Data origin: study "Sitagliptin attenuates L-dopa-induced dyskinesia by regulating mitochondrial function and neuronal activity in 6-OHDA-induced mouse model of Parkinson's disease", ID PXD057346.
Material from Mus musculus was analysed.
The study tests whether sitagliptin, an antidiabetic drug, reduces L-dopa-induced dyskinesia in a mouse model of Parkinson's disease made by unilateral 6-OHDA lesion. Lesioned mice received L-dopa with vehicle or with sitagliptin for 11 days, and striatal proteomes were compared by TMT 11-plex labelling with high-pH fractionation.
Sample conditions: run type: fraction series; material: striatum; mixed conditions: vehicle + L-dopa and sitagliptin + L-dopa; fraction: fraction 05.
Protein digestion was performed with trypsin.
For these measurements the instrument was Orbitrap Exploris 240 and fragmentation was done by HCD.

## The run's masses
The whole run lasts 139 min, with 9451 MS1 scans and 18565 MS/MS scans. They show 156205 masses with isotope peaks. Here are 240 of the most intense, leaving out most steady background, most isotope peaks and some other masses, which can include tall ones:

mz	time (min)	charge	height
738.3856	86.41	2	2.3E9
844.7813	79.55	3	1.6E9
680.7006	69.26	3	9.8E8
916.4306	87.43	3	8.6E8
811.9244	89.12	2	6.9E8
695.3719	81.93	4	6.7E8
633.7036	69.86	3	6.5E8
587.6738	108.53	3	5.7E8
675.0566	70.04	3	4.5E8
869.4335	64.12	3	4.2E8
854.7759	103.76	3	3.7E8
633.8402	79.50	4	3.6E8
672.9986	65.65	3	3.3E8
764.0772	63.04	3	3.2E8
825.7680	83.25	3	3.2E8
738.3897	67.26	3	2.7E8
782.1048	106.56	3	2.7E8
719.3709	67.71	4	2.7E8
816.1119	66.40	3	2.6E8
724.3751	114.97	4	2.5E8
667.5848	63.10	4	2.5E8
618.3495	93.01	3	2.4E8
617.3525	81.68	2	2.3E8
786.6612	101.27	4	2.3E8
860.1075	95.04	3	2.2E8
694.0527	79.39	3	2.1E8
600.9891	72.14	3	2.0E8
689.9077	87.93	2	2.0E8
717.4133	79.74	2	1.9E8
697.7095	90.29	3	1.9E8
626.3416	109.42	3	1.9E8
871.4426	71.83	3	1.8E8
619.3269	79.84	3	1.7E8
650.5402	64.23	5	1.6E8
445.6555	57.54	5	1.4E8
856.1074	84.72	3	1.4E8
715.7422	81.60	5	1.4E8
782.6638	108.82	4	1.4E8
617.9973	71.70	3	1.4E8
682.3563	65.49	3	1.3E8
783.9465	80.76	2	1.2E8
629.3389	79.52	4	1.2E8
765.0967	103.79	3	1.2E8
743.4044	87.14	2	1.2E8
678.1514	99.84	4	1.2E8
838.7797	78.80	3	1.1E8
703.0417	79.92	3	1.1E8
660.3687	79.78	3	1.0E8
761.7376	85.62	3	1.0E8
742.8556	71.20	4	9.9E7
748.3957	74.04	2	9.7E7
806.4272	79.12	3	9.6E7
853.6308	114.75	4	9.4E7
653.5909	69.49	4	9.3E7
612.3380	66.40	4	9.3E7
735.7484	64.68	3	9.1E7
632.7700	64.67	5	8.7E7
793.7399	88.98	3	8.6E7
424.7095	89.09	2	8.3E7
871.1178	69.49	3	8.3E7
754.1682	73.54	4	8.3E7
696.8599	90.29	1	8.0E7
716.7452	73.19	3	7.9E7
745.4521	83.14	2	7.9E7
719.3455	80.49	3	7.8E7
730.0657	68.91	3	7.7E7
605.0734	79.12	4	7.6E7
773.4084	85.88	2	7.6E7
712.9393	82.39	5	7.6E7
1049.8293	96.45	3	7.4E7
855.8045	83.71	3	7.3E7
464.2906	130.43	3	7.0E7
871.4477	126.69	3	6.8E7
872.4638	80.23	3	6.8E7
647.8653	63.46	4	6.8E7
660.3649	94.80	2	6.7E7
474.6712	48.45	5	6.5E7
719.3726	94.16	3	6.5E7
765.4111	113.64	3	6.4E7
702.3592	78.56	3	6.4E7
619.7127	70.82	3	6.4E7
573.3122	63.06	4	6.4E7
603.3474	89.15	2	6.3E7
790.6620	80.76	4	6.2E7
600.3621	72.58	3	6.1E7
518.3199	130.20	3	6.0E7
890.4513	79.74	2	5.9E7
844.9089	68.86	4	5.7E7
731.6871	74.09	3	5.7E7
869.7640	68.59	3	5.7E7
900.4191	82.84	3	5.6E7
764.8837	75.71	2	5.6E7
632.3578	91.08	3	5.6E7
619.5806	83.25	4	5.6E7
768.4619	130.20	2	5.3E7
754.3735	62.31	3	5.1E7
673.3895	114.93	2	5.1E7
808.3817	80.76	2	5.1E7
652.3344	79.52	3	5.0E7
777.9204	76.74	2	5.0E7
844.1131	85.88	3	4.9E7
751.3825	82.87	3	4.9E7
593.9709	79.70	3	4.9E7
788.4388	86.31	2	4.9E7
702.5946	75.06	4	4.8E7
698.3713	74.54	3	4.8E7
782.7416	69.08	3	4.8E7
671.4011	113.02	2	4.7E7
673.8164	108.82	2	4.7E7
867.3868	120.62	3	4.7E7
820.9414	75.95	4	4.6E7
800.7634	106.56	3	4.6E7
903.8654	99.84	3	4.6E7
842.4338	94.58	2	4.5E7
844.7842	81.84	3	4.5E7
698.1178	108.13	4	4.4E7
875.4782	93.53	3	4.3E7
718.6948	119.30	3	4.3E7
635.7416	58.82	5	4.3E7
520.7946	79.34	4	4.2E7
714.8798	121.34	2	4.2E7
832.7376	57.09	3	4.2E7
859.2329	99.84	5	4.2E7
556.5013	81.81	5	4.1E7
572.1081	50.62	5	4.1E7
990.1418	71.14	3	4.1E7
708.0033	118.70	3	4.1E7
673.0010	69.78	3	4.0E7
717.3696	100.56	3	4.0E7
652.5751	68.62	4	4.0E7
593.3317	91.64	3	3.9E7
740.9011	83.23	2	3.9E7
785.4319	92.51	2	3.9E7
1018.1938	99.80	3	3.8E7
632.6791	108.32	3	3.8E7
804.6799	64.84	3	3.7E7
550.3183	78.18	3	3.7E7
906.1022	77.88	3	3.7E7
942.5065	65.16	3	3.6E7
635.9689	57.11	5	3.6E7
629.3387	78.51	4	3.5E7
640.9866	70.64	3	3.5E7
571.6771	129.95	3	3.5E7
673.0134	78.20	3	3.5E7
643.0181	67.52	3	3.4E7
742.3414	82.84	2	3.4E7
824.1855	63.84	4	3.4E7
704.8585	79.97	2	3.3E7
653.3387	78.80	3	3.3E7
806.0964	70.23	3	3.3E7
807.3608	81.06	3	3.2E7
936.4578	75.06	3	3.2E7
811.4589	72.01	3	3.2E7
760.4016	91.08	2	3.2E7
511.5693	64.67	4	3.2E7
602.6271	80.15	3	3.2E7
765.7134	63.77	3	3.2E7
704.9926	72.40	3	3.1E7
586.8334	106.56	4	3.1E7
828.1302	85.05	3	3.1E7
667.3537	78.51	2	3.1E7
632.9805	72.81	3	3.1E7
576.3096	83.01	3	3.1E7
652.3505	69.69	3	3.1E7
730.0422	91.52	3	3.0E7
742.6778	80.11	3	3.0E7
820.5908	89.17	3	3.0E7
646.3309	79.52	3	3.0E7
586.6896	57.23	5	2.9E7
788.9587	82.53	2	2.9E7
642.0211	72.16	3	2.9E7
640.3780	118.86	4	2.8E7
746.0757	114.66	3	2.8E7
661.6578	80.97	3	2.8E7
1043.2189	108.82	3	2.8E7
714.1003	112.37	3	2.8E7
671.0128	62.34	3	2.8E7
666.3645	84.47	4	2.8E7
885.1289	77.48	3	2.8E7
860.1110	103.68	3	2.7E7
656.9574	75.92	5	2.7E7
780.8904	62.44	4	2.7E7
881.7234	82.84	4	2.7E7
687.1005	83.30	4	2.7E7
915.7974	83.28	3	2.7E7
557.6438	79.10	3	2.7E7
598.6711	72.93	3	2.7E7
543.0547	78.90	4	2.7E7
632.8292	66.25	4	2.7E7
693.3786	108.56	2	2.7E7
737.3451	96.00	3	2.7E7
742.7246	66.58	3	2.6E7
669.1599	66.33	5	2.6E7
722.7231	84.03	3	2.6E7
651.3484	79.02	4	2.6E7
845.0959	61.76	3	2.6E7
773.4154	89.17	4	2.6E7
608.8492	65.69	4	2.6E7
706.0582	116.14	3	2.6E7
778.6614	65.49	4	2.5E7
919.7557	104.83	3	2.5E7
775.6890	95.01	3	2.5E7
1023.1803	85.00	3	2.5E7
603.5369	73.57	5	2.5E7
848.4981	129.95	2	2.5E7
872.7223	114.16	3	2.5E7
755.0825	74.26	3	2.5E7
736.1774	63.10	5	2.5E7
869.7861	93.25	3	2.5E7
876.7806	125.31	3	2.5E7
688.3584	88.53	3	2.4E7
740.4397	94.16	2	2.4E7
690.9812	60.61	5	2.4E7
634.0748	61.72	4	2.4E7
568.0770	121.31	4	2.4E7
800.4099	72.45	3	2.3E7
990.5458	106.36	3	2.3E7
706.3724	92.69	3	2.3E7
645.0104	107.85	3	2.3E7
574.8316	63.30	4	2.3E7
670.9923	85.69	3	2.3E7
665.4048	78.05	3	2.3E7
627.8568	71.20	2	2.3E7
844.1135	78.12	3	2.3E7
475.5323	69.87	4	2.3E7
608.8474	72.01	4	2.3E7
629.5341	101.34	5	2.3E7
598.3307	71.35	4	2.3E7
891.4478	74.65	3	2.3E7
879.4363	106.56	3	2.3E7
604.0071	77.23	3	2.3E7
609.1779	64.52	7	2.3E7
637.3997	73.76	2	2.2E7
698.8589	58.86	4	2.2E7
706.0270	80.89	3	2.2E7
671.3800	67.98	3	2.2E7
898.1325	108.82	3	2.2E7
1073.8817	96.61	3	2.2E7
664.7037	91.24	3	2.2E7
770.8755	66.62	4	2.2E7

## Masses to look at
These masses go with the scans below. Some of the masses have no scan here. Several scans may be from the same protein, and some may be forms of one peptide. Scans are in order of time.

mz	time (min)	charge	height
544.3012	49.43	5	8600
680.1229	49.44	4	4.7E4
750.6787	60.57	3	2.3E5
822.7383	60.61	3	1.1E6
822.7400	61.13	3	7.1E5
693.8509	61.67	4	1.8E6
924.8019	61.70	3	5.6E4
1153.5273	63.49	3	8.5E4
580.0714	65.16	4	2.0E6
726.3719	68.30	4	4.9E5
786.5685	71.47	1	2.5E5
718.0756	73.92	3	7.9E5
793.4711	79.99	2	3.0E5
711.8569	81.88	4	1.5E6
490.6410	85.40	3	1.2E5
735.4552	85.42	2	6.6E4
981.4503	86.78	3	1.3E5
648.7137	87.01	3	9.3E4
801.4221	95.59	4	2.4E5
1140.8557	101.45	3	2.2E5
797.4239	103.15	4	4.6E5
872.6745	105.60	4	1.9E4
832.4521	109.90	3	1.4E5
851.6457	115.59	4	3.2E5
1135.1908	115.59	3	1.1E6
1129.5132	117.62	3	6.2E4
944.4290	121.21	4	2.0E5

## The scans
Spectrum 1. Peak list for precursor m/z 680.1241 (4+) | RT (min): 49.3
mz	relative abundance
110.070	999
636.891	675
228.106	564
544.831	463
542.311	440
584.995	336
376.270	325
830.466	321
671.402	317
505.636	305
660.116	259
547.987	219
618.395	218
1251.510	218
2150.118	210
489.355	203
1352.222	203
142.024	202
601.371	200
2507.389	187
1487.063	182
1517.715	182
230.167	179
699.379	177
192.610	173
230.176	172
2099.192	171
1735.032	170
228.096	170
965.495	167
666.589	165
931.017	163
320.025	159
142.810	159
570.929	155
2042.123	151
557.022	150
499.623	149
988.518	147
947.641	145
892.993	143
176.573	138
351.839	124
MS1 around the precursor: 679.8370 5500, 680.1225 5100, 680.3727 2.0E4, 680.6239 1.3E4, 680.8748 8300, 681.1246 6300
Peaks accounted for: 376.27 is y(1) +K[TMT6plex]; 489.36 is y(2) +L; 618.40 is y(3) +E; 965.50 is y(6) +AM[Oxidation]E; 544.83 is b(6)^2; 601.37 is b(7)^2 +I; 636.89 is b(8)^2 +A; 499.62 is b(10)^3 +SH; 542.31 is b(11)^3 +Q; 585.00 is b(12)^3 +Q; 830.47 is y(5)-CH4SO; 671.40 is b(9)-H2O^2; 110.07 is imm(H); 230.17 is tag ion
Rank 1: [TMT6plex]-SK[TMT6plex]LETAIASHQQAM[Oxidation]EELK[TMT6plex] (prob. 0.99)
From: CAP-Gly domain-containing linker protein 1 (Clip1, Q922J3)

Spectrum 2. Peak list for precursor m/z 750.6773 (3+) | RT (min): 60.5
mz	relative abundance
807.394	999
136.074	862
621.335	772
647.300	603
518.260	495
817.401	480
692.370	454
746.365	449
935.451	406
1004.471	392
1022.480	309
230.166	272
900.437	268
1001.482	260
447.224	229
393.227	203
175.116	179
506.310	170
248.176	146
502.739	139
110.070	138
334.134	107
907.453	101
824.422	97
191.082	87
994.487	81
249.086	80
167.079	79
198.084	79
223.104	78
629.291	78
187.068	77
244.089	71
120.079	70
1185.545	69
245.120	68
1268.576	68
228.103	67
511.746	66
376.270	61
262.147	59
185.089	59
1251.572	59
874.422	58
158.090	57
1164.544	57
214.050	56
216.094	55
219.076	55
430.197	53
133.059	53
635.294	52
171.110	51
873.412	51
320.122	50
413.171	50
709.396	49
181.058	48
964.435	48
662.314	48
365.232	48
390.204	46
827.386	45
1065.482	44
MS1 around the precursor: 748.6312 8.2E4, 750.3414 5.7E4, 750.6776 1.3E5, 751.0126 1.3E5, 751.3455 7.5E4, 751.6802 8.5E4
Peaks accounted for: 175.12 is y(1) +R; 262.15 is y(2) +S; 390.20 is y(3) +Q; 447.22 is y(4) +G; 518.26 is y(5) +A; 647.30 is y(6) +E; 746.37 is y(7) +V; 817.40 is y(8) +A; 964.44 is y(9) +M[Oxidation]; 1065.48 is y(10) +T; 393.23 is b(1) +[TMT6plex]-Y; 506.31 is b(2) +L; 621.34 is b(3) +D; 692.37 is b(4) +A; 807.39 is b(5) +D; 935.45 is b(6) +Q; 1022.48 is b(7) +S; 1185.55 is b(8) +Y; 158.09 is y(1)-NH3; 245.12 is y(2)-NH3; 430.20 is y(4)-NH3; 629.29 is y(6)-H2O; 900.44 is y(9)-CH4SO; 1001.48 is y(10)-CH4SO; 1164.54 is y(11)-CH4SO; 1251.57 is y(12)-CH4SO; 1004.47 is b(7)-H2O; 1268.58 is b(9)-H2O; 365.23 is a(1); 907.45 is a(6); 994.49 is a(7); 171.11 is internal AV; 187.07 is internal DA; 191.08 is internal M[Oxidation]A-CO; 198.08 is internal QS-H2O; 216.09 is internal QS; 219.08 is internal M[Oxidation]A; 244.09 is internal DQ; 249.09 is internal TM[Oxidation]; 320.12 is internal TM[Oxidation]A; 136.07 is imm(Y); 230.17 is tag ion
Rank 1: [TMT6plex]-YLDADQSYTM[Oxidation]AVEAGQSR (prob. 0.99)
From: Regulator of MON1-CCZ1 complex (Rmc1, Q8VC42)

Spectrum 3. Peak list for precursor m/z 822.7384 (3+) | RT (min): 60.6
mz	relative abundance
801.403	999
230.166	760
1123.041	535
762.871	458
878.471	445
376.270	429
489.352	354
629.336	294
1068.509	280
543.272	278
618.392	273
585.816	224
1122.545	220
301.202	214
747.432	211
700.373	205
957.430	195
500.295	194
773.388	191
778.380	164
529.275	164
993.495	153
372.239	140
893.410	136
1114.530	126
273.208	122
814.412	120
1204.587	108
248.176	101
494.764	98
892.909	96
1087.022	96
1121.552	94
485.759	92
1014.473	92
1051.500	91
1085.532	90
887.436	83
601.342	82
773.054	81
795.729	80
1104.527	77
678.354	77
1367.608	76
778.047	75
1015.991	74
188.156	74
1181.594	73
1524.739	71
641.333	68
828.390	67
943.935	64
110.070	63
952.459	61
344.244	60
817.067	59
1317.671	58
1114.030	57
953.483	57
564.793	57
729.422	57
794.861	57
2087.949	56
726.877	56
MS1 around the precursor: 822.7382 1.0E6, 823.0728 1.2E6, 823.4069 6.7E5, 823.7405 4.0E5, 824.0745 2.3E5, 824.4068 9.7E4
Peaks accounted for: 376.27 is y(1) +K[TMT6plex]; 489.35 is y(2) +L; 618.39 is y(3) +E; 747.43 is y(4) +E; 878.47 is y(5) +M; 993.50 is y(6) +D; 1121.55 is y(7) +Q; 301.20 is b(1) +[TMT6plex]-A; 372.24 is b(2) +A; 500.30 is b(3) +Q; 629.34 is b(4) +E; 700.37 is b(5) +A; 814.41 is b(6) +N; 485.76 is b(7)^2 +R; 1085.53 is b(8) +D; 543.27 is b(8)^2; 729.42 is y(4)-H2O; 1104.53 is y(7)-NH3; 1204.59 is y(8)-CH4SO; 1317.67 is y(9)-CH4SO; 953.48 is b(7)-NH3; 1068.51 is b(8)-NH3; 1181.59 is b(9)-NH3; 1524.74 is b(12)-CH4SO; 273.21 is a(1); 344.24 is a(2); 601.34 is a(4); 801.40 is precursor-CH4SO^3; 817.07 is precursor-NH3^3; 230.17 is tag ion
Rank 1: [TMT6plex]-AAQEANRDLM[Oxidation]QDMEELK[TMT6plex] (prob. 0.99)
From: CAP-Gly domain-containing linker protein 1 (Clip1, Q922J3)

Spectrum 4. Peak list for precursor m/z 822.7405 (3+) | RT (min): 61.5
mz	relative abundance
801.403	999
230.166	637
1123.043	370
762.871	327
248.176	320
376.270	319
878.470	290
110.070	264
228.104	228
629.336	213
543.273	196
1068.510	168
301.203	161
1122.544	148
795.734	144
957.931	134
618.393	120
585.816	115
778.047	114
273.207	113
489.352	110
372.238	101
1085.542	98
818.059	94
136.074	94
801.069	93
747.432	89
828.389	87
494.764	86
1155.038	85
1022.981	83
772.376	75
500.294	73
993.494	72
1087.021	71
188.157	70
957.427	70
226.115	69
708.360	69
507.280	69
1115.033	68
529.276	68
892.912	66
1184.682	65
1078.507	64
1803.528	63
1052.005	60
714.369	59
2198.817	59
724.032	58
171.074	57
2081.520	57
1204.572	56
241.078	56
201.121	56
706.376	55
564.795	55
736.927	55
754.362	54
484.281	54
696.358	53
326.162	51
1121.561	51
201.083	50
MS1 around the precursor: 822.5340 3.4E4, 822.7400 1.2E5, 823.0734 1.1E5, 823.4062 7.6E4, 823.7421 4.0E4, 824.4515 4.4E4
The same precursor as scan 3. The peaks in common include scan 3's b(8)^2, y(1), y(2), y(3), y(4), y(5), y(6) and y(7).
Peaks accounted for: 376.27 is y(1) +K[TMT6plex]; 489.35 is y(2) +L; 618.39 is y(3) +E; 747.43 is y(4) +E; 878.47 is y(5) +M; 993.49 is y(6) +D; 1121.56 is y(7) +Q; 301.20 is b(1) +[TMT6plex]-A; 372.24 is b(2) +A; 500.29 is b(3) +Q; 629.34 is b(4) +E; 1085.54 is b(8); 543.27 is b(8)^2; 1068.51 is b(8)-NH3; 273.21 is a(1); 801.40 is precursor-CH4SO^3; 230.17 is tag ion
Rank 1: [TMT6plex]-AAQEANRDLM[Oxidation]QDMEELK[TMT6plex] (prob. 0.99)
From: CAP-Gly domain-containing linker protein 1 (Clip1, Q922J3)

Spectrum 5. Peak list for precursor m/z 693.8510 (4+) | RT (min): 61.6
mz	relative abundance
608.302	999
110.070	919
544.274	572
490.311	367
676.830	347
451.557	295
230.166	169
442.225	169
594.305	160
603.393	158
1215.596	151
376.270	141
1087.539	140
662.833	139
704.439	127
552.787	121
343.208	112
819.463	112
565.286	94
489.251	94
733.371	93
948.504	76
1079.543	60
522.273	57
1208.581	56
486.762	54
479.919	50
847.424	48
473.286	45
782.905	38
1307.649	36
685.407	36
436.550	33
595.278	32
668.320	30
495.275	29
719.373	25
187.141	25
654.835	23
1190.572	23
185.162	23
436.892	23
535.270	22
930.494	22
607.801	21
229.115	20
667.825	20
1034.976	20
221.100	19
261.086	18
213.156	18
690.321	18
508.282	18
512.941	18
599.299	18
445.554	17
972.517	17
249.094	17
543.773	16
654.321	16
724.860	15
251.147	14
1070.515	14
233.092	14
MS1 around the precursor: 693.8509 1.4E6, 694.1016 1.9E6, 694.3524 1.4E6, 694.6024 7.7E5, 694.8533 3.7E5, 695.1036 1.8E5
Peaks accounted for: 376.27 is y(1) +K[TMT6plex]; 490.31 is y(2) +N; 603.39 is y(3) +L; 704.44 is y(4) +T; 819.46 is y(5) +D; 948.50 is y(6) +E; 1079.54 is y(7) +M; 1208.58 is y(8) +E; 1307.65 is y(9) +V; 685.41 is b(4); 343.21 is b(4)^2; 972.52 is b(7) +SAE; 486.76 is b(7)^2; 1087.54 is b(8) +D; 544.27 is b(8)^2; 1215.60 is b(9) +Q; 608.30 is b(9)^2; 676.83 is b(10)^2 +H; 451.56 is b(10)^3; 733.37 is b(11)^2 +L; 489.25 is b(11)^3; 782.91 is b(12)^2 +V; 522.27 is b(12)^3; 847.42 is b(13)^2 +E; 565.29 is b(13)^3; 1034.98 is b(16)^2 +MED; 690.32 is b(16)^3; 473.29 is y(2)-NH3; 930.49 is y(6)-H2O; 1190.57 is y(8)-H2O; 1070.52 is b(8)-NH3; 535.27 is b(8)-H2O^2; 599.30 is b(9)-H2O^2; 667.83 is b(10)-H2O^2; 668.32 is b(10)-NH3^2; 724.86 is b(11)-NH3^2; 185.16 is internal LV-CO; 213.16 is internal LV; 229.12 is internal LD; 233.09 is internal EM-CO; 251.15 is internal HL; 261.09 is internal EM; 110.07 is imm(H); 230.17 is tag ion
Rank 1: [TMT6plex]-ARLDSAEDQHLVEMEDTLNK[TMT6plex] (prob. 0.99)
From: CAP-Gly domain-containing linker protein 1 (Clip1, Q922J3)

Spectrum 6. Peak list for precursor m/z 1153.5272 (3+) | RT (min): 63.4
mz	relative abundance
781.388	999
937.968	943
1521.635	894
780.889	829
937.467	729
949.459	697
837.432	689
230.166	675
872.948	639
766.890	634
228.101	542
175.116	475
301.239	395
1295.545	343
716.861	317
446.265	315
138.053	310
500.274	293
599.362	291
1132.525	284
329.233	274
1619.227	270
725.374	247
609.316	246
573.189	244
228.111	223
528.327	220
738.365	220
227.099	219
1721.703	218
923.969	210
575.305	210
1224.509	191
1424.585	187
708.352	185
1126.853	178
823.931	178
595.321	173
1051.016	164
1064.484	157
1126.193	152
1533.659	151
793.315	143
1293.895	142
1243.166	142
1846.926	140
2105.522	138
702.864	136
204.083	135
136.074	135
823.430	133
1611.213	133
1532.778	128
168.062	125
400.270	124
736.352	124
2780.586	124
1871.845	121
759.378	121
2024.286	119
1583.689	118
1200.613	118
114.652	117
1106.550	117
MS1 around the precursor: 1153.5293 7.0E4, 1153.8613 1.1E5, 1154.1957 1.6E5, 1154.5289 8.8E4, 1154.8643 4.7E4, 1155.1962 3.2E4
Peaks accounted for: 175.12 is y(1) +R; 446.27 is y(4) +SLA; 575.31 is y(5) +E; 738.37 is y(6) +Y; 793.32 is y(13)^2; 329.23 is b(1) +[TMT6plex]-V; 400.27 is b(2) +A; 528.33 is b(3) +Q; 599.36 is b(4) +A; 609.32 is b(9)^2; 716.86 is b(11)^2 +NT; 780.89 is b(12)^2 +Q; 837.43 is b(13)^2 +I; 872.95 is b(14)^2 +A; 937.47 is b(15)^2 +E; 949.46 is y(8)-CH4SO; 1064.48 is y(9)-CH4SO; 1224.51 is y(10)-CH4SO; 1295.55 is y(11)-CH4SO; 1424.59 is y(12)-CH4SO; 1521.64 is y(26)-NH3^2; 708.35 is b(11)-NH3^2; 301.24 is a(1); 227.10 is internal EP; 573.19 is internal PEAC[Carbamidomethyl]D; 136.07 is imm(Y); 230.17 is tag ion; 781.39 is b(12)^2 M+1; 937.97 is b(15)^2 M+1
Rank 1: [TMT6plex]-VAQAFREGENTQIAEPEAC[Carbamidomethyl]DQM[Oxidation]YESLAR (prob. 0.99)
From: Ubiquinol-cytochrome c reductase complex assembly factor 2 (Uqcc2, Q9CQY6)

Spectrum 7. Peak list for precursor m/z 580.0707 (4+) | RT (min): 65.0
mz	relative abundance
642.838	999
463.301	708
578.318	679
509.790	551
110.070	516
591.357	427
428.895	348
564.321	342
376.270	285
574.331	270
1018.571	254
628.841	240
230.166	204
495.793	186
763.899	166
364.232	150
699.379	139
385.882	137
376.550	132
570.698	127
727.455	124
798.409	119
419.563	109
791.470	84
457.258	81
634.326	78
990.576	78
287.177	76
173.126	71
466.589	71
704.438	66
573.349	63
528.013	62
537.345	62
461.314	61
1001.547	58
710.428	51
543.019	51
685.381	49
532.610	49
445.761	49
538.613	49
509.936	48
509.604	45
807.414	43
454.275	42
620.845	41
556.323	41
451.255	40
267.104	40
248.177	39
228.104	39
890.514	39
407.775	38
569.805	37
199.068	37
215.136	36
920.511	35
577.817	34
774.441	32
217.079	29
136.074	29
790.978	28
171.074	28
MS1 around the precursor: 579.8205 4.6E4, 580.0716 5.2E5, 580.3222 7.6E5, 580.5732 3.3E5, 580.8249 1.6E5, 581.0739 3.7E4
Peaks accounted for: 376.27 is y(1) +K[TMT6plex]; 463.30 is y(2) +S; 591.36 is y(3) +Q; 704.44 is y(4) +L; 791.47 is y(5) +S; 920.51 is y(6) +E; 727.46 is b(4); 364.23 is b(4)^2; 890.51 is b(5) +Y; 445.76 is b(5)^2; 1018.57 is b(6) +Q; 509.79 is b(6)^2; 578.32 is b(7)^2 +H; 385.88 is b(7)^3; 642.84 is b(8)^2 +E; 428.90 is b(8)^3; 699.38 is b(9)^2 +I; 466.59 is b(9)^3; 763.90 is b(10)^2 +E; 509.60 is b(10)^3; 807.41 is b(11)^2 +S; 538.61 is b(11)^3; 573.35 is y(3)-H2O; 574.33 is y(3)-NH3; 287.18 is y(3)-H2O^2; 774.44 is y(5)-NH3; 710.43 is b(4)-NH3; 1001.55 is b(6)-NH3; 569.81 is b(7)-NH3^2; 634.33 is b(8)-NH3^2; 798.41 is b(11)-H2O^2; 990.58 is a(6); 199.07 is internal ES-H2O; 217.08 is internal ES; 267.10 is internal HE; 110.07 is imm(H); 136.07 is imm(Y); 230.17 is tag ion; 509.94 is b(10)^3 M+1
Rank 1: [TMT6plex]-LRLDYQHEIESLQSK[TMT6plex] (prob. 0.99)
From: CAP-Gly domain-containing linker protein 1 (Clip1, Q922J3)

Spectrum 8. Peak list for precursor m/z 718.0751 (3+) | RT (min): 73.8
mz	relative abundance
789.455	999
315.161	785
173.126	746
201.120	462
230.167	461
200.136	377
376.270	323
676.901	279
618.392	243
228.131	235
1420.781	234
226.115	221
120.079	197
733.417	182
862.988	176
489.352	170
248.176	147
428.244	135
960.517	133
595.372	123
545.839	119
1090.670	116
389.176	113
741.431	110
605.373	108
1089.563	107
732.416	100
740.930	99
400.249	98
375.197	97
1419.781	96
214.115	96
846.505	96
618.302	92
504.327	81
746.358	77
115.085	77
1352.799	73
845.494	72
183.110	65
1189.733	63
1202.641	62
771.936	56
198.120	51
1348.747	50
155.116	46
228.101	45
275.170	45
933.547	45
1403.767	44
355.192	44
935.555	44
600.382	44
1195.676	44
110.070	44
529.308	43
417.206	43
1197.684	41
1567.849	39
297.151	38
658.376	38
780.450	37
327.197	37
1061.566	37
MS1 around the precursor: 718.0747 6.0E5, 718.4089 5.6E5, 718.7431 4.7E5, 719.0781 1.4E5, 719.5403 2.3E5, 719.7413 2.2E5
Peaks accounted for: 376.27 is y(1) +K[TMT6plex]; 489.35 is y(2) +I; 618.39 is y(3) +E; 733.42 is y(4) +D; 1090.67 is y(5) +K[TMT6plex]; 545.84 is y(5)^2; 1189.73 is y(6) +V; 595.37 is y(6)^2; 1352.80 is y(7) +Y; 676.90 is y(7)^2; 740.93 is y(8)^2 +Q; 789.46 is y(9)^2 +P; 862.99 is y(10)^2 +F; 201.12 is b(2) +TV; 315.16 is b(3) +N; 428.24 is b(4) +L; 600.38 is y(3)-H2O; 732.42 is y(8)-NH3^2; 780.45 is y(9)-H2O^2; 183.11 is b(2)-H2O; 297.15 is b(3)-H2O; 173.13 is a(2); 400.25 is a(4); 198.12 is internal PQ-CO; 200.14 is internal NL-CO; 214.12 is internal VN; 226.12 is internal PQ; 228.13 is internal NL; 327.20 is internal VNL; 375.20 is internal NLF; 389.18 is internal PQY; 845.49 is internal PQYVK[TMT6plex]; 960.52 is internal PQYVK[TMT6plex]D; 120.08 is imm(F); 230.17 is tag ion; 741.43 is y(8)^2 M+1
Rank 1: TVNLFPQYVK[TMT6plex]DEIK[TMT6plex] (prob. 0.99)
From: Secernin-3 (Scrn3, Q3TMH2)

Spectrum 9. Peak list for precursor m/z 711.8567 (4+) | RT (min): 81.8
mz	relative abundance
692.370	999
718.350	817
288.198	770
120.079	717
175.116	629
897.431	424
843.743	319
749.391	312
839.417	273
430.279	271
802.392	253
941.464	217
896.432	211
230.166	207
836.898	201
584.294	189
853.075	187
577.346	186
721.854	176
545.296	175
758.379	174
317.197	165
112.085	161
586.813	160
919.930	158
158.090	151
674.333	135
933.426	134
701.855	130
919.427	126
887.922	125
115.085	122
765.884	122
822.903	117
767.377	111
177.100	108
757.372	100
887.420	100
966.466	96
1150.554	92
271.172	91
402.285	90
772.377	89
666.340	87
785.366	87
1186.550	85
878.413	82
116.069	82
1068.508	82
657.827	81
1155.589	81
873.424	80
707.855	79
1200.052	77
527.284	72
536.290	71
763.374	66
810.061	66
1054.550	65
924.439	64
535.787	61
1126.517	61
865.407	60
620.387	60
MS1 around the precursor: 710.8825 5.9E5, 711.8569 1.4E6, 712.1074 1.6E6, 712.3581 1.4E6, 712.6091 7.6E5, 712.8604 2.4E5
Peaks accounted for: 175.12 is y(1) +R; 288.20 is y(2) +L; 545.30 is y(4) +QE; 674.33 is y(5) +E; 802.39 is y(6) +Q; 536.29 is y(8)^2 +IR; 586.81 is y(9)^2 +T; 701.86 is y(11)^2 +TE; 765.88 is y(12)^2 +Q; 839.42 is y(13)^2 +F; 718.35 is y(17)^3; 317.20 is b(1) +[TMT6plex]-S; 430.28 is b(2) +I; 577.35 is b(3) +F; 692.37 is b(4) +D; 749.39 is b(5) +G; 584.29 is b(8)^2 +FRD; 657.83 is b(9)^2 +F; 721.85 is b(10)^2 +Q; 772.38 is b(11)^2 +T; 836.90 is b(12)^2 +E; 887.42 is b(13)^2 +T; 767.38 is b(17)^3; 810.06 is b(18)^3 +Q; 853.08 is b(19)^3 +E; 158.09 is y(1)-NH3; 271.17 is y(2)-NH3; 527.28 is y(4)-H2O; 785.37 is y(6)-NH3; 941.46 is y(7)-NH3; 1054.55 is y(8)-NH3; 1155.59 is y(9)-NH3; 757.37 is y(12)-NH3^2; 887.92 is y(14)-H2O^2; 966.47 is y(15)-NH3^2; 1068.51 is y(17)-NH3^2; 1150.55 is b(8)-NH3; 763.37 is b(11)-H2O^2; 878.41 is b(13)-H2O^2; 402.29 is a(2); 112.09 is imm(R-NH3); 120.08 is imm(F); 230.17 is tag ion
Rank 1: [TMT6plex]-SIFDGFRDFQTETIRQEQELR (prob. 0.99)
From: UBX domain-containing protein 7 (Ubxn7, G5E8R8)

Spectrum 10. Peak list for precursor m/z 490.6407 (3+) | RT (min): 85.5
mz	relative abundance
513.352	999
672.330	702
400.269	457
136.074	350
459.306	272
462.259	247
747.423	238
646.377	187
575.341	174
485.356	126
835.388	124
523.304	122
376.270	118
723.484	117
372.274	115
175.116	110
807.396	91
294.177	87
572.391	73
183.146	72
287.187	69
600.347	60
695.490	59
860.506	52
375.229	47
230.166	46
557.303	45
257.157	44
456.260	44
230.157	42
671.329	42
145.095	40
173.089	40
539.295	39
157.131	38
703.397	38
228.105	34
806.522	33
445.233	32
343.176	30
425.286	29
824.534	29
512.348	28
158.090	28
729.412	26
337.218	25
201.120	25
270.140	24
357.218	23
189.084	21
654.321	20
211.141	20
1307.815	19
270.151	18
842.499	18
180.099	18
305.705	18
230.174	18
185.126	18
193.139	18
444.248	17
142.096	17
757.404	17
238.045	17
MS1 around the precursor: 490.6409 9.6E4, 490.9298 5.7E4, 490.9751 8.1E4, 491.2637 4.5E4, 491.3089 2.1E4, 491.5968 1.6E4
Peaks accounted for: 175.12 is y(1) +R; 375.23 is y(3) +TV; 462.26 is y(4) +S; 575.34 is y(5) +I; 646.38 is y(6) +A; 747.42 is y(7) +T; 860.51 is y(8) +L; 287.19 is b(1) +[TMT6plex]-G; 400.27 is b(2) +I; 513.35 is b(3) +I; 723.48 is b(5) +PL; 824.53 is b(6) +T; 158.09 is y(1)-NH3; 257.16 is y(2)-NH3; 357.22 is y(3)-H2O; 444.25 is y(4)-H2O; 445.23 is y(4)-NH3; 729.41 is y(7)-H2O; 842.50 is y(8)-H2O; 806.52 is b(6)-H2O; 372.27 is a(2); 485.36 is a(3); 695.49 is a(5); 145.10 is internal TA-CO; 157.13 is internal AI-CO; 173.09 is internal TA; 183.15 is internal IP-CO; 185.13 is internal AI; 189.08 is internal ST; 201.12 is internal IS; 211.14 is internal IP; 230.17 is tag ion
Rank 1: [TMT6plex]-GIIPLTAISTVR (prob. 0.99)
From: Arf-GAP with Rho-GAP domain, ANK repeat and PH domain-containing protein 2 (Arap2, Q8BZ05)

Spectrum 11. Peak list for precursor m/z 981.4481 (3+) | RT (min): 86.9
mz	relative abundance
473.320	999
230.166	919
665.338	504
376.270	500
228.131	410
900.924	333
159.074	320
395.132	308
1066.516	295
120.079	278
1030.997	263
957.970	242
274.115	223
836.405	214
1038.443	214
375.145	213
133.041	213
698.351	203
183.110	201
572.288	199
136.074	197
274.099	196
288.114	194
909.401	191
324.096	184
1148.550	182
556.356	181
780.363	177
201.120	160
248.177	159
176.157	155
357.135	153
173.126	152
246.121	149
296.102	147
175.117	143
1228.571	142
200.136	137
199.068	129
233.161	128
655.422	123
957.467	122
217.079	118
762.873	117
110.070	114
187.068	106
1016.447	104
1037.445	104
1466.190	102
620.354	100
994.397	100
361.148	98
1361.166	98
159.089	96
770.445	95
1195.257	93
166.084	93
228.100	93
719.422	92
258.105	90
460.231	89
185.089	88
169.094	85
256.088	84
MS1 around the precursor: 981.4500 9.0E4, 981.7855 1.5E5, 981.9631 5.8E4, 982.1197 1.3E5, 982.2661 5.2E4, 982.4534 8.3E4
Peaks accounted for: 376.27 is y(1) +K[TMT6plex]; 665.34 is y(3) +C[Carbamidomethyl]E; 780.36 is y(4) +D; 909.40 is y(5) +E; 1038.44 is y(6) +E; 698.35 is y(7)^2 +K[TMT6plex]; 762.87 is y(8)^2 +E; 836.41 is y(9)^2 +F; 900.92 is y(10)^2 +E; 957.47 is y(11)^2 +I; 1031.00 is y(12)^2 +F; 1066.52 is y(13)^2 +A; 159.07 is b(2) +TG; 288.11 is b(3) +E; 375.15 is b(4) +S; 357.14 is b(4)-H2O; 256.09 is internal GES-H2O; 274.10 is internal GES; 361.15 is internal SLC[Carbamidomethyl]; 395.13 is internal C[Carbamidomethyl]YA; 120.08 is imm(F); 133.04 is imm(C(cam)); 136.07 is imm(Y); 230.17 is tag ion; 957.97 is y(11)^2 M+1
Rank 1: TGESLC[Carbamidomethyl]YAFIEFEK[TMT6plex]EEDC[Carbamidomethyl]EK[TMT6plex] (prob. 0.99)
From: Peptidyl-prolyl cis-trans isomerase-like 4 (Ppil4, Q9CXG3)

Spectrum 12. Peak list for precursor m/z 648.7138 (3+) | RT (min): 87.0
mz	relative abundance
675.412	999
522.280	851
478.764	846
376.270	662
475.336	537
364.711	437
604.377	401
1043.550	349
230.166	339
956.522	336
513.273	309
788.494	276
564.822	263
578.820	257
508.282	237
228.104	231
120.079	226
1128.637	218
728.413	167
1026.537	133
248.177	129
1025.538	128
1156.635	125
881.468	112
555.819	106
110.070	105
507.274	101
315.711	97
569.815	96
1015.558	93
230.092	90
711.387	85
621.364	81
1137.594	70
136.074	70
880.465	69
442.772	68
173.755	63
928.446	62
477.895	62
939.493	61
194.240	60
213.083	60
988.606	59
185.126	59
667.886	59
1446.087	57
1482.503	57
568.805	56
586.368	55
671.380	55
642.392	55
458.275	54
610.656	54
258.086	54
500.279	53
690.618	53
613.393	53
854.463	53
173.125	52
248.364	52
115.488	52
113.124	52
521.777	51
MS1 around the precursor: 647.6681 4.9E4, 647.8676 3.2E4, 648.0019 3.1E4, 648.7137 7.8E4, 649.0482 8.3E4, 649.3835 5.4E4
Peaks accounted for: 376.27 is y(1) +K[TMT6plex]; 475.34 is y(2) +V; 604.38 is y(3) +E; 675.41 is y(4) +A; 788.49 is y(5) +I; 988.61 is y(7) +SI; 613.39 is b(3) +[TMT6plex]-RNL; 728.41 is b(4) +D; 364.71 is b(4)^2; 956.52 is b(6) +LD; 478.76 is b(6)^2; 1043.55 is b(7) +S; 522.28 is b(7)^2; 1156.64 is b(8) +I; 578.82 is b(8)^2; 586.37 is y(3)-H2O; 711.39 is b(4)-NH3; 939.49 is b(6)-NH3; 1025.54 is b(7)-H2O; 513.27 is b(7)-H2O^2; 569.82 is b(8)-H2O^2; 1015.56 is a(7); 1128.64 is a(8); 185.13 is internal IA; 230.17 is tag ion; 1026.54 is b(7)-H2O M+1
Rank 1: [TMT6plex]-RNLDLDSIIAEVK[TMT6plex] (prob. 0.99)
From: Keratin, type II cytoskeletal 2 epidermal (KRT2, P35908, Homo sapiens) (or a close relative), a common contaminant

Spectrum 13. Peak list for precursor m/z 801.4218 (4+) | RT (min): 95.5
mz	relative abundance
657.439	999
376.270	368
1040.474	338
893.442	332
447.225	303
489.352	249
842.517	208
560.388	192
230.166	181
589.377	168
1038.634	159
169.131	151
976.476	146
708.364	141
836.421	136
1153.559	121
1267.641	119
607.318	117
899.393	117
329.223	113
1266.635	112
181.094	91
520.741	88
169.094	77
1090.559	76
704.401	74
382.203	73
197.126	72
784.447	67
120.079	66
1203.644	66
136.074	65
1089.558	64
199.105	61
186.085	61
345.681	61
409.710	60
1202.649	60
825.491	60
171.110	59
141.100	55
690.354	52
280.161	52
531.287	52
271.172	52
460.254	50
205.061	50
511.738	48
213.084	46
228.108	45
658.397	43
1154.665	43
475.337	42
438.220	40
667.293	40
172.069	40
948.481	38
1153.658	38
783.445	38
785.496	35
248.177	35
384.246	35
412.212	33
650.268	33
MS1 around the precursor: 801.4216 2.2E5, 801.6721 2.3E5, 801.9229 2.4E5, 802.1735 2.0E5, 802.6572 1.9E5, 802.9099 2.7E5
Peaks accounted for: 376.27 is y(1) +K[TMT6plex]; 489.35 is y(2) +L; 560.39 is y(3) +A; 657.44 is y(4) +P; 329.22 is y(4)^2; 785.50 is y(5) +Q; 842.52 is y(6) +G; 1038.63 is y(8) +PV; 1153.66 is y(9) +D; 460.25 is b(2) +[TMT6plex]-TE; 607.32 is b(3) +F; 708.36 is b(4) +T; 836.42 is b(5) +Q; 893.44 is b(6) +G; 1040.47 is b(7) +M[Oxidation]; 1153.56 is b(8) +I; 1266.64 is b(9) +L; 825.49 is y(6)-NH3; 690.35 is b(4)-H2O; 976.48 is b(7)-CH4SO; 1089.56 is b(8)-CH4SO; 1202.65 is b(9)-CH4SO; 141.10 is internal PA-CO; 169.09 is internal PA; 169.13 is internal PV-CO; 171.11 is internal PT-CO; 172.07 is internal NG; 181.09 is internal PT-H2O; 186.09 is internal QG; 197.13 is internal PV; 199.11 is internal PT; 205.06 is internal GM[Oxidation]; 213.08 is internal DP; 382.20 is internal PVGQ; 412.21 is internal PTVN; 120.08 is imm(F); 230.17 is tag ion; 1090.56 is b(8)-CH4SO M+1; 1154.67 is y(9) M+1; 1203.64 is b(9)-CH4SO M+1; 1267.64 is b(9) M+1
Rank 1: [TMT6plex]-TEFTQGM[Oxidation]ILPTVNGESVDPVGQPALK[TMT6plex] (prob. 0.99)
From: Activator of 90 kDa heat shock protein ATPase homolog 1 (Ahsa1, Q8BK64)

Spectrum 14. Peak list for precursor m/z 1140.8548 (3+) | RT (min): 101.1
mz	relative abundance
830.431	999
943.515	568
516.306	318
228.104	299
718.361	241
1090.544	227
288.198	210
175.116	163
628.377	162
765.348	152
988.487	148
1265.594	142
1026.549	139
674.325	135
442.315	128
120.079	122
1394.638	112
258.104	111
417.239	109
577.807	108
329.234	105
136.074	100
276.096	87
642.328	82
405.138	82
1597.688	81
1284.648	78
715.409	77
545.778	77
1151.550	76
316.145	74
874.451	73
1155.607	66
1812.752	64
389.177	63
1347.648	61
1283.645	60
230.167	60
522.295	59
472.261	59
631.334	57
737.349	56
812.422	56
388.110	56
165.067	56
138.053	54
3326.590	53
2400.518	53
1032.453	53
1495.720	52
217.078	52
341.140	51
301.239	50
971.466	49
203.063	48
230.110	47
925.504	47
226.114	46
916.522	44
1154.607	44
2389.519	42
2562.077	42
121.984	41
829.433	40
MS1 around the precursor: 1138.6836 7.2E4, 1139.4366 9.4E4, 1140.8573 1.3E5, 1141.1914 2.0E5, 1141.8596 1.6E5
Peaks accounted for: 175.12 is y(1) +R; 288.20 is y(2) +L; 417.24 is y(3) +E; 516.31 is y(4) +V; 631.33 is y(5) +D; 718.36 is y(6) +S; 874.45 is y(8) +GV; 988.49 is y(9) +N; 1151.55 is y(10) +Y; 1265.59 is y(11) +N; 1394.64 is y(12) +E; 1812.75 is y(16); 329.23 is b(1) +[TMT6plex]-V; 442.32 is b(2) +I; 628.38 is b(4) +GE; 715.41 is b(5) +S; 830.43 is b(6) +D; 943.52 is b(7) +I; 1090.54 is b(8) +M[Oxidation]; 1347.65 is b(10) +QE; 971.47 is y(9)-NH3; 812.42 is b(6)-H2O; 925.50 is b(7)-H2O; 1026.55 is b(8)-CH4SO; 1154.61 is b(9)-CH4SO; 1283.65 is b(10)-CH4SO; 301.24 is a(1); 203.06 is internal SD; 217.08 is internal ES; 230.11 is internal QE-CO; 258.10 is internal QE; 276.10 is internal M[Oxidation]Q; 316.15 is internal SDI; 389.18 is internal IM[Oxidation]Q; 405.14 is internal M[Oxidation]QE; 120.08 is imm(F); 136.07 is imm(Y); 230.17 is tag ion; 1155.61 is b(9)-CH4SO M+1; 1284.65 is b(10)-CH4SO M+1
Rank 1: [TMT6plex]-VIGESDIM[Oxidation]QEFLSESDENYNGVSDVELR at M+1 (prob. 0.99)
From: Sorting nexin-27 (Snx27, Q3UHD6)

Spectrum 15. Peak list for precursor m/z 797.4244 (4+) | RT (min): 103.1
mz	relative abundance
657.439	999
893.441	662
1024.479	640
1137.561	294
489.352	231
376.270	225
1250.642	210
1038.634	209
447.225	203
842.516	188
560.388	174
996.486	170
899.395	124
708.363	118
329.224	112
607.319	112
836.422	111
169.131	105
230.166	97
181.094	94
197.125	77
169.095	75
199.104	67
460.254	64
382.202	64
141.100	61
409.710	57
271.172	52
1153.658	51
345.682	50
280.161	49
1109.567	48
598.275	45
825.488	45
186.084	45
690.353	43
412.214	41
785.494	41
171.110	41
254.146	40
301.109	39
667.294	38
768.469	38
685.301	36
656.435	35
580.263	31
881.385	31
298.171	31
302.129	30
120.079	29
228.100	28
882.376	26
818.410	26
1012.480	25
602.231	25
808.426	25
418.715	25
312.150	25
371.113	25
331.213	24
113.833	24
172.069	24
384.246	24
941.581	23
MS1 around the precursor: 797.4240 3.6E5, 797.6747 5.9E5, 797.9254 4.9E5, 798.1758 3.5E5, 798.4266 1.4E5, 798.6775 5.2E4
Against scan 13, this peptide measures about 15.99 Da lighter. Recurring here: that scan's y(2), y(3), y(4), y(4)^2, y(5), y(6), y(8) and y(9). Shifted by that mass: that scan's b(7) to 1024.48, b(8) to 1137.56, b(9) to 1250.64.
Peaks accounted for: 376.27 is y(1) +K[TMT6plex]; 489.35 is y(2) +L; 560.39 is y(3) +A; 657.44 is y(4) +P; 329.22 is y(4)^2; 785.49 is y(5) +Q; 842.52 is y(6) +G; 941.58 is y(7) +V; 1038.63 is y(8) +P; 1153.66 is y(9) +D; 331.21 is b(1) +[TMT6plex]-T; 460.25 is b(2) +E; 607.32 is b(3) +F; 708.36 is b(4) +T; 836.42 is b(5) +Q; 893.44 is b(6) +G; 1024.48 is b(7) +M; 1137.56 is b(8) +I; 1250.64 is b(9) +L; 768.47 is y(5)-NH3; 825.49 is y(6)-NH3; 690.35 is b(4)-H2O; 818.41 is b(5)-H2O; 808.43 is a(5); 996.49 is a(7); 1109.57 is a(8); 141.10 is internal PA-CO; 169.10 is internal PA; 169.13 is internal PV-CO; 171.11 is internal PT-CO; 172.07 is internal NG; 181.09 is internal PT-H2O; 186.08 is internal QG; 197.13 is internal PV; 199.10 is internal PT; 254.15 is internal PVG; 280.16 is internal PTV-H2O; 298.17 is internal PTV; 301.11 is internal NGE; 302.13 is internal SVD; 312.15 is internal VDP; 382.20 is internal PVGQ; 412.21 is internal PTVN; 598.28 is internal PTVNGE; 120.08 is imm(F); 230.17 is tag ion
Rank 1: [TMT6plex]-TEFTQGMILPTVNGESVDPVGQPALK[TMT6plex] (prob. 0.99)
From: Activator of 90 kDa heat shock protein ATPase homolog 1 (Ahsa1, Q8BK64)

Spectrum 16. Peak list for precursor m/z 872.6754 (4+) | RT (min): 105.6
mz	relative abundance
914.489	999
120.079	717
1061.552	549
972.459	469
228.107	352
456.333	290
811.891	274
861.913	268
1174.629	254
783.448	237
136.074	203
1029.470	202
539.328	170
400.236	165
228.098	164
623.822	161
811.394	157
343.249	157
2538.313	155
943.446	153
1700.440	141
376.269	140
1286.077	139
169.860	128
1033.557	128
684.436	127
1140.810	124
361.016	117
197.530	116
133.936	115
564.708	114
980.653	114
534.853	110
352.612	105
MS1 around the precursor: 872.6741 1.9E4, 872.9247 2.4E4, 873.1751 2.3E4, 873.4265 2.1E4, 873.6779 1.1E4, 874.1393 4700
Peaks accounted for: none
Rank 1: unknown

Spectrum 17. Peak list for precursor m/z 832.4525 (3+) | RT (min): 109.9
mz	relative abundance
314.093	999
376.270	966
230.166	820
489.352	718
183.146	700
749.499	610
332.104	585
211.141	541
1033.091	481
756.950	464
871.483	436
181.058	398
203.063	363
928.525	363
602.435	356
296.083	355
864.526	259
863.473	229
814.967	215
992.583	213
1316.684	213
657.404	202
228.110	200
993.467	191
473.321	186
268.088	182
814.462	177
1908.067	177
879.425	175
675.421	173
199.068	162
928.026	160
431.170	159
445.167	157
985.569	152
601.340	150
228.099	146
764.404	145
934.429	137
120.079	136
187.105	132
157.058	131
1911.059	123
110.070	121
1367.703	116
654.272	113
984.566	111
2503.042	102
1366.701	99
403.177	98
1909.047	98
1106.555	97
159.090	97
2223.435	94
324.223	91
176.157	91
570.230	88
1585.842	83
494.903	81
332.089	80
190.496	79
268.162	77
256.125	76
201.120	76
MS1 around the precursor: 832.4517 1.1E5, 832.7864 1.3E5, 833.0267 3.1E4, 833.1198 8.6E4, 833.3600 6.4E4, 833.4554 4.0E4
Peaks accounted for: 376.27 is y(1) +K[TMT6plex]; 489.35 is y(2) +L; 602.44 is y(3) +L; 749.50 is y(4) +F; 864.53 is y(5) +D; 992.58 is y(6) +Q; 675.42 is y(7)^2 +K[TMT6plex]; 756.95 is y(8)^2 +Y; 814.46 is y(9)^2 +D; 871.48 is y(10)^2 +N; 928.03 is y(11)^2 +L; 984.57 is y(12)^2 +L; 1033.09 is y(13)^2 +P; 332.10 is b(3) +[Acetyl]-SSD; 431.17 is b(4) +V; 199.07 is b(2)-H2O; 314.09 is b(3)-H2O; 403.18 is a(4); 183.15 is internal PL-CO; 203.06 is internal SD; 211.14 is internal PL; 324.22 is internal PLL; 601.34 is internal K[TMT6plex]QD; 764.40 is internal DYK[TMT6plex]Q; 120.08 is imm(F); 230.17 is tag ion; 814.97 is y(9)^2 M+1
Rank 1: [Acetyl]-SSDVPLLNDYK[TMT6plex]QDFLLK[TMT6plex] (prob. 0.99)
From: Pecanex-like protein 4 (Pcnx4, Q3UVY5)

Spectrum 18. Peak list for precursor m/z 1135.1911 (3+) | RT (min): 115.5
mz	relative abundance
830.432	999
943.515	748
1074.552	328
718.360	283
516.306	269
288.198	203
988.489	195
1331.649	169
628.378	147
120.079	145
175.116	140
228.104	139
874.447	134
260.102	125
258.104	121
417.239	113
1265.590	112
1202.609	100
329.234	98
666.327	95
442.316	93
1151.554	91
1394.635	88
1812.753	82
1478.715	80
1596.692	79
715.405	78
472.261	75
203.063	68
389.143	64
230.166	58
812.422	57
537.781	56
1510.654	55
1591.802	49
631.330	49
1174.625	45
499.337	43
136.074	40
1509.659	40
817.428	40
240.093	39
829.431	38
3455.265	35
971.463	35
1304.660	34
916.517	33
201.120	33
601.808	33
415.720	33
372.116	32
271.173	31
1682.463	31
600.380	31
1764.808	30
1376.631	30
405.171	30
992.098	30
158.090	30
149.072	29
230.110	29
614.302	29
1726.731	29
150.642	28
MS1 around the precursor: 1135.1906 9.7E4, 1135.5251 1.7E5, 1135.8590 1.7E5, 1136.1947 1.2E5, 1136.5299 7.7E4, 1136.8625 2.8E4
Peaks accounted for: 175.12 is y(1) +R; 288.20 is y(2) +L; 417.24 is y(3) +E; 516.31 is y(4) +V; 631.33 is y(5) +D; 718.36 is y(6) +S; 817.43 is y(7) +V; 874.45 is y(8) +G; 988.49 is y(9) +N; 1151.55 is y(10) +Y; 1265.59 is y(11) +N; 1394.64 is y(12) +E; 1509.66 is y(13) +D; 1596.69 is y(14) +S; 1812.75 is y(16) +SE; 329.23 is b(1) +[TMT6plex]-V; 442.32 is b(2) +I; 499.34 is b(3) +G; 628.38 is b(4) +E; 715.41 is b(5) +S; 830.43 is b(6) +D; 943.52 is b(7) +I; 1074.55 is b(8) +M; 1202.61 is b(9) +Q; 1331.65 is b(10) +E; 1478.72 is b(11) +F; 1591.80 is b(12) +L; 158.09 is y(1)-NH3; 271.17 is y(2)-NH3; 614.30 is y(5)-NH3; 971.46 is y(9)-NH3; 1376.63 is y(12)-H2O; 812.42 is b(6)-H2O; 600.38 is a(4); 201.12 is internal LS; 203.06 is internal SD; 230.11 is internal QE-CO; 240.09 is internal QE-H2O; 258.10 is internal QE; 260.10 is internal MQ; 389.14 is internal MQE; 405.17 is internal QEF; 120.08 is imm(F); 136.07 is imm(Y); 230.17 is tag ion; 1510.65 is y(13) M+1
Rank 1: [TMT6plex]-VIGESDIMQEFLSESDENYNGVSDVELR (prob. 0.99)
From: Sorting nexin-27 (Snx27, Q3UHD6)

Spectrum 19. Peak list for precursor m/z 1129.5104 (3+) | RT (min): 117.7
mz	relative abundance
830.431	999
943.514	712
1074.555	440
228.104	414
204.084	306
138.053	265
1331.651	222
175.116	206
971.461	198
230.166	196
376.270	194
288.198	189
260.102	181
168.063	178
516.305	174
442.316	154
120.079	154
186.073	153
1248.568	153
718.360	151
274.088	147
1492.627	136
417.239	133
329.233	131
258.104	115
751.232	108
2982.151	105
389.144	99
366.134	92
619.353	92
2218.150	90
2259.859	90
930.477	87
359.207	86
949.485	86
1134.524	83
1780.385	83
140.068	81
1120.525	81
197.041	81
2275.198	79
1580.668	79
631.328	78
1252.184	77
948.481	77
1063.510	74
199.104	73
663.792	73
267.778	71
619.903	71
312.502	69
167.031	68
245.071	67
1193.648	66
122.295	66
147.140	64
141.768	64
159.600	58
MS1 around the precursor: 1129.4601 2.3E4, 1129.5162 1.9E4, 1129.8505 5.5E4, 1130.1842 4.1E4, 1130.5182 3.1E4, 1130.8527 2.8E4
Compared with scan 18, the neutral mass is about 17.04 Da lighter. The peaks in common include that scan's b(8), b(10), y(1), y(2), y(3), y(4), y(5) and y(6). Shifted by that mass: that scan's y(9) to 971.46, y(10) to 1134.52, y(11) to 1248.57, y(13) to 1492.63.
Peaks accounted for: 175.12 is y(1) +R; 288.20 is y(2) +L; 417.24 is y(3) +E; 516.31 is y(4) +V; 631.33 is y(5) +D; 718.36 is y(6) +S; 971.46 is y(9) +N[Ammonia-loss]GV; 1134.52 is y(10) +Y; 1248.57 is y(11) +N; 1492.63 is y(13) +DE; 329.23 is b(1) +[TMT6plex]-V; 442.32 is b(2) +I; 830.43 is b(6); 943.51 is b(7) +I; 1074.56 is b(8) +M; 1331.65 is b(10) +QE; 245.07 is internal DE; 258.10 is internal QE; 260.10 is internal MQ; 389.14 is internal MQE; 120.08 is imm(F); 230.17 is tag ion
Rank 1: [TMT6plex]-VIGESDIMQEFLSESDENYN[Ammonia-loss]GVSDVELR (prob. 0.70)
From: Sorting nexin-27 (Snx27, Q3UHD6), if the peptide is right

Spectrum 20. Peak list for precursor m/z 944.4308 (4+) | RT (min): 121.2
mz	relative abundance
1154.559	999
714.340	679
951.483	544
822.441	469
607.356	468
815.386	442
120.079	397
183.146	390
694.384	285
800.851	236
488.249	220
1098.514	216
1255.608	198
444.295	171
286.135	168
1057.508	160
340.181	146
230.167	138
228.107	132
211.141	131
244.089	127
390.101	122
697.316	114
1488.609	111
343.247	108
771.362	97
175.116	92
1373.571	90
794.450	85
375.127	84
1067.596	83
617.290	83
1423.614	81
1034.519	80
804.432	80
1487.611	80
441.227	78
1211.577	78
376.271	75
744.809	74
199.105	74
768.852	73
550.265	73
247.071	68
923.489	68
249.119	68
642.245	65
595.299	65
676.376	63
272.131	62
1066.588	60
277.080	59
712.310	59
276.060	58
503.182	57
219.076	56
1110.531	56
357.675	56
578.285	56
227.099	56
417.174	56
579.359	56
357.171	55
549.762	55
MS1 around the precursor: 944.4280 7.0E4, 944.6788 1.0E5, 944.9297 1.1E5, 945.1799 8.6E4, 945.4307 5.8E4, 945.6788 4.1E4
Peaks accounted for: 175.12 is y(1) +R; 488.25 is y(4) +AQN; 617.29 is y(5) +E; 714.34 is y(6) +P; 357.68 is y(6)^2; 815.39 is y(7) +T; 1057.51 is y(9) +IE; 1154.56 is y(10) +P; 1255.61 is y(11) +T; 343.25 is b(1) +[TMT6plex]-L; 444.30 is b(2) +T; 607.36 is b(3) +Y; 694.38 is b(4) +S; 822.44 is b(5) +Q; 951.48 is b(6) +E; 1098.51 is b(7) +M[Oxidation]; 1373.57 is b(9) +C[Carbamidomethyl]D; 1487.61 is b(10) +N; 272.13 is y(2)-NH3; 697.32 is y(6)-NH3; 676.38 is b(4)-H2O; 804.43 is b(5)-H2O; 1034.52 is b(7)-CH4SO; 1423.61 is b(10)-CH4SO; 579.36 is a(3); 794.45 is a(5); 923.49 is a(6); 183.15 is internal PI-CO; 199.11 is internal TP; 211.14 is internal PI; 219.08 is internal DM-CO; 227.10 is internal PE; 244.09 is internal QD; 247.07 is internal DM; 249.12 is internal FT; 276.06 is internal C[Carbamidomethyl]D; 277.08 is internal EM[Oxidation]; 286.14 is internal LGD; 340.18 is internal PIE; 357.17 is internal IQD; 375.13 is internal QDM; 390.10 is internal C[Carbamidomethyl]DN; 417.17 is internal DMLG; 441.23 is internal TPIE; 503.18 is internal C[Carbamidomethyl]DNI; 120.08 is imm(F); 230.17 is tag ion; 1488.61 is b(10) M+1
Rank 1: [TMT6plex]-LTYSQEM[Oxidation]C[Carbamidomethyl]DNIQDMLGDLFTPIETPEAQNR (prob. 0.99)
From: Syntaxin-binding protein 5-like (Stxbp5l, Q5DQR4)

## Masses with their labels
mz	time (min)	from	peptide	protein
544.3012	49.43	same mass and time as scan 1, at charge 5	[TMT6plex]-SK[TMT6plex]LETAIASHQQAM[Oxidation]EELK[TMT6plex]	Clip1
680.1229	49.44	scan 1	[TMT6plex]-SK[TMT6plex]LETAIASHQQAM[Oxidation]EELK[TMT6plex]	Clip1
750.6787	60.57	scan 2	[TMT6plex]-YLDADQSYTM[Oxidation]AVEAGQSR	Rmc1
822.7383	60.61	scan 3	[TMT6plex]-AAQEANRDLM[Oxidation]QDMEELK[TMT6plex]	Clip1
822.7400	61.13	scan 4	[TMT6plex]-AAQEANRDLM[Oxidation]QDMEELK[TMT6plex]	Clip1
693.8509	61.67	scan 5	[TMT6plex]-ARLDSAEDQHLVEMEDTLNK[TMT6plex]	Clip1
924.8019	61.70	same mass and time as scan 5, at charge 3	[TMT6plex]-ARLDSAEDQHLVEMEDTLNK[TMT6plex]	Clip1
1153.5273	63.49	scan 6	[TMT6plex]-VAQAFREGENTQIAEPEAC[Carbamidomethyl]DQM[Oxidation]YESLAR	Uqcc2
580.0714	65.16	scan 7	[TMT6plex]-LRLDYQHEIESLQSK[TMT6plex]	Clip1
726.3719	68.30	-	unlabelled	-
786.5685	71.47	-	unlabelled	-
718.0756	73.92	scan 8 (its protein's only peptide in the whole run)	TVNLFPQYVK[TMT6plex]DEIK[TMT6plex]	Scrn3 (rests on one peptide)
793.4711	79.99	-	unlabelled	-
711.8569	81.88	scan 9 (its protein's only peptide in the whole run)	[TMT6plex]-SIFDGFRDFQTETIRQEQELR	Ubxn7 (rests on one peptide)
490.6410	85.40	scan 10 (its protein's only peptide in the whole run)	[TMT6plex]-GIIPLTAISTVR	Arap2 (rests on one peptide)
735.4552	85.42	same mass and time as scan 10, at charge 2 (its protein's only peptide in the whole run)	[TMT6plex]-GIIPLTAISTVR	Arap2 (rests on one peptide)
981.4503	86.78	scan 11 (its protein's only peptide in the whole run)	TGESLC[Carbamidomethyl]YAFIEFEK[TMT6plex]EEDC[Carbamidomethyl]EK[TMT6plex]	Ppil4 (rests on one peptide)
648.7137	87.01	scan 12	[TMT6plex]-RNLDLDSIIAEVK[TMT6plex]	KRT2 of Homo sapiens (or a close relative), a contaminant
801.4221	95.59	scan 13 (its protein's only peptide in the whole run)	[TMT6plex]-TEFTQGM[Oxidation]ILPTVNGESVDPVGQPALK[TMT6plex]	Ahsa1 (rests on one peptide)
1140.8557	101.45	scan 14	[TMT6plex]-VIGESDIM[Oxidation]QEFLSESDENYNGVSDVELR at M+1	Snx27
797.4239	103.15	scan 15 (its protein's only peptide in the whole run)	[TMT6plex]-TEFTQGMILPTVNGESVDPVGQPALK[TMT6plex]	Ahsa1 (rests on one peptide)
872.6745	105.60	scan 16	unlabelled	-
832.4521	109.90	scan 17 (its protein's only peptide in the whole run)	[Acetyl]-SSDVPLLNDYK[TMT6plex]QDFLLK[TMT6plex]	Pcnx4 (rests on one peptide)
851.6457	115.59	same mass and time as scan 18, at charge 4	[TMT6plex]-VIGESDIMQEFLSESDENYNGVSDVELR	Snx27
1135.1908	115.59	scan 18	[TMT6plex]-VIGESDIMQEFLSESDENYNGVSDVELR	Snx27
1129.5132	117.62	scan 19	[TMT6plex]-VIGESDIMQEFLSESDENYN[Ammonia-loss]GVSDVELR (uncertain)	Snx27, if the peptide is right
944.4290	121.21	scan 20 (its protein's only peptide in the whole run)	[TMT6plex]-LTYSQEM[Oxidation]C[Carbamidomethyl]DNIQDMLGDLFTPIETPEAQNR	Stxbp5l (rests on one peptide)

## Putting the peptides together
- Scans 1, 3, 4, 5 and 7: 4 peptides of CAP-Gly domain-containing linker protein 1 (Clip1, Q922J3). These scans cover residues 578-595, 619-633, 668-687 and 1013-1029 of its 1391 residues.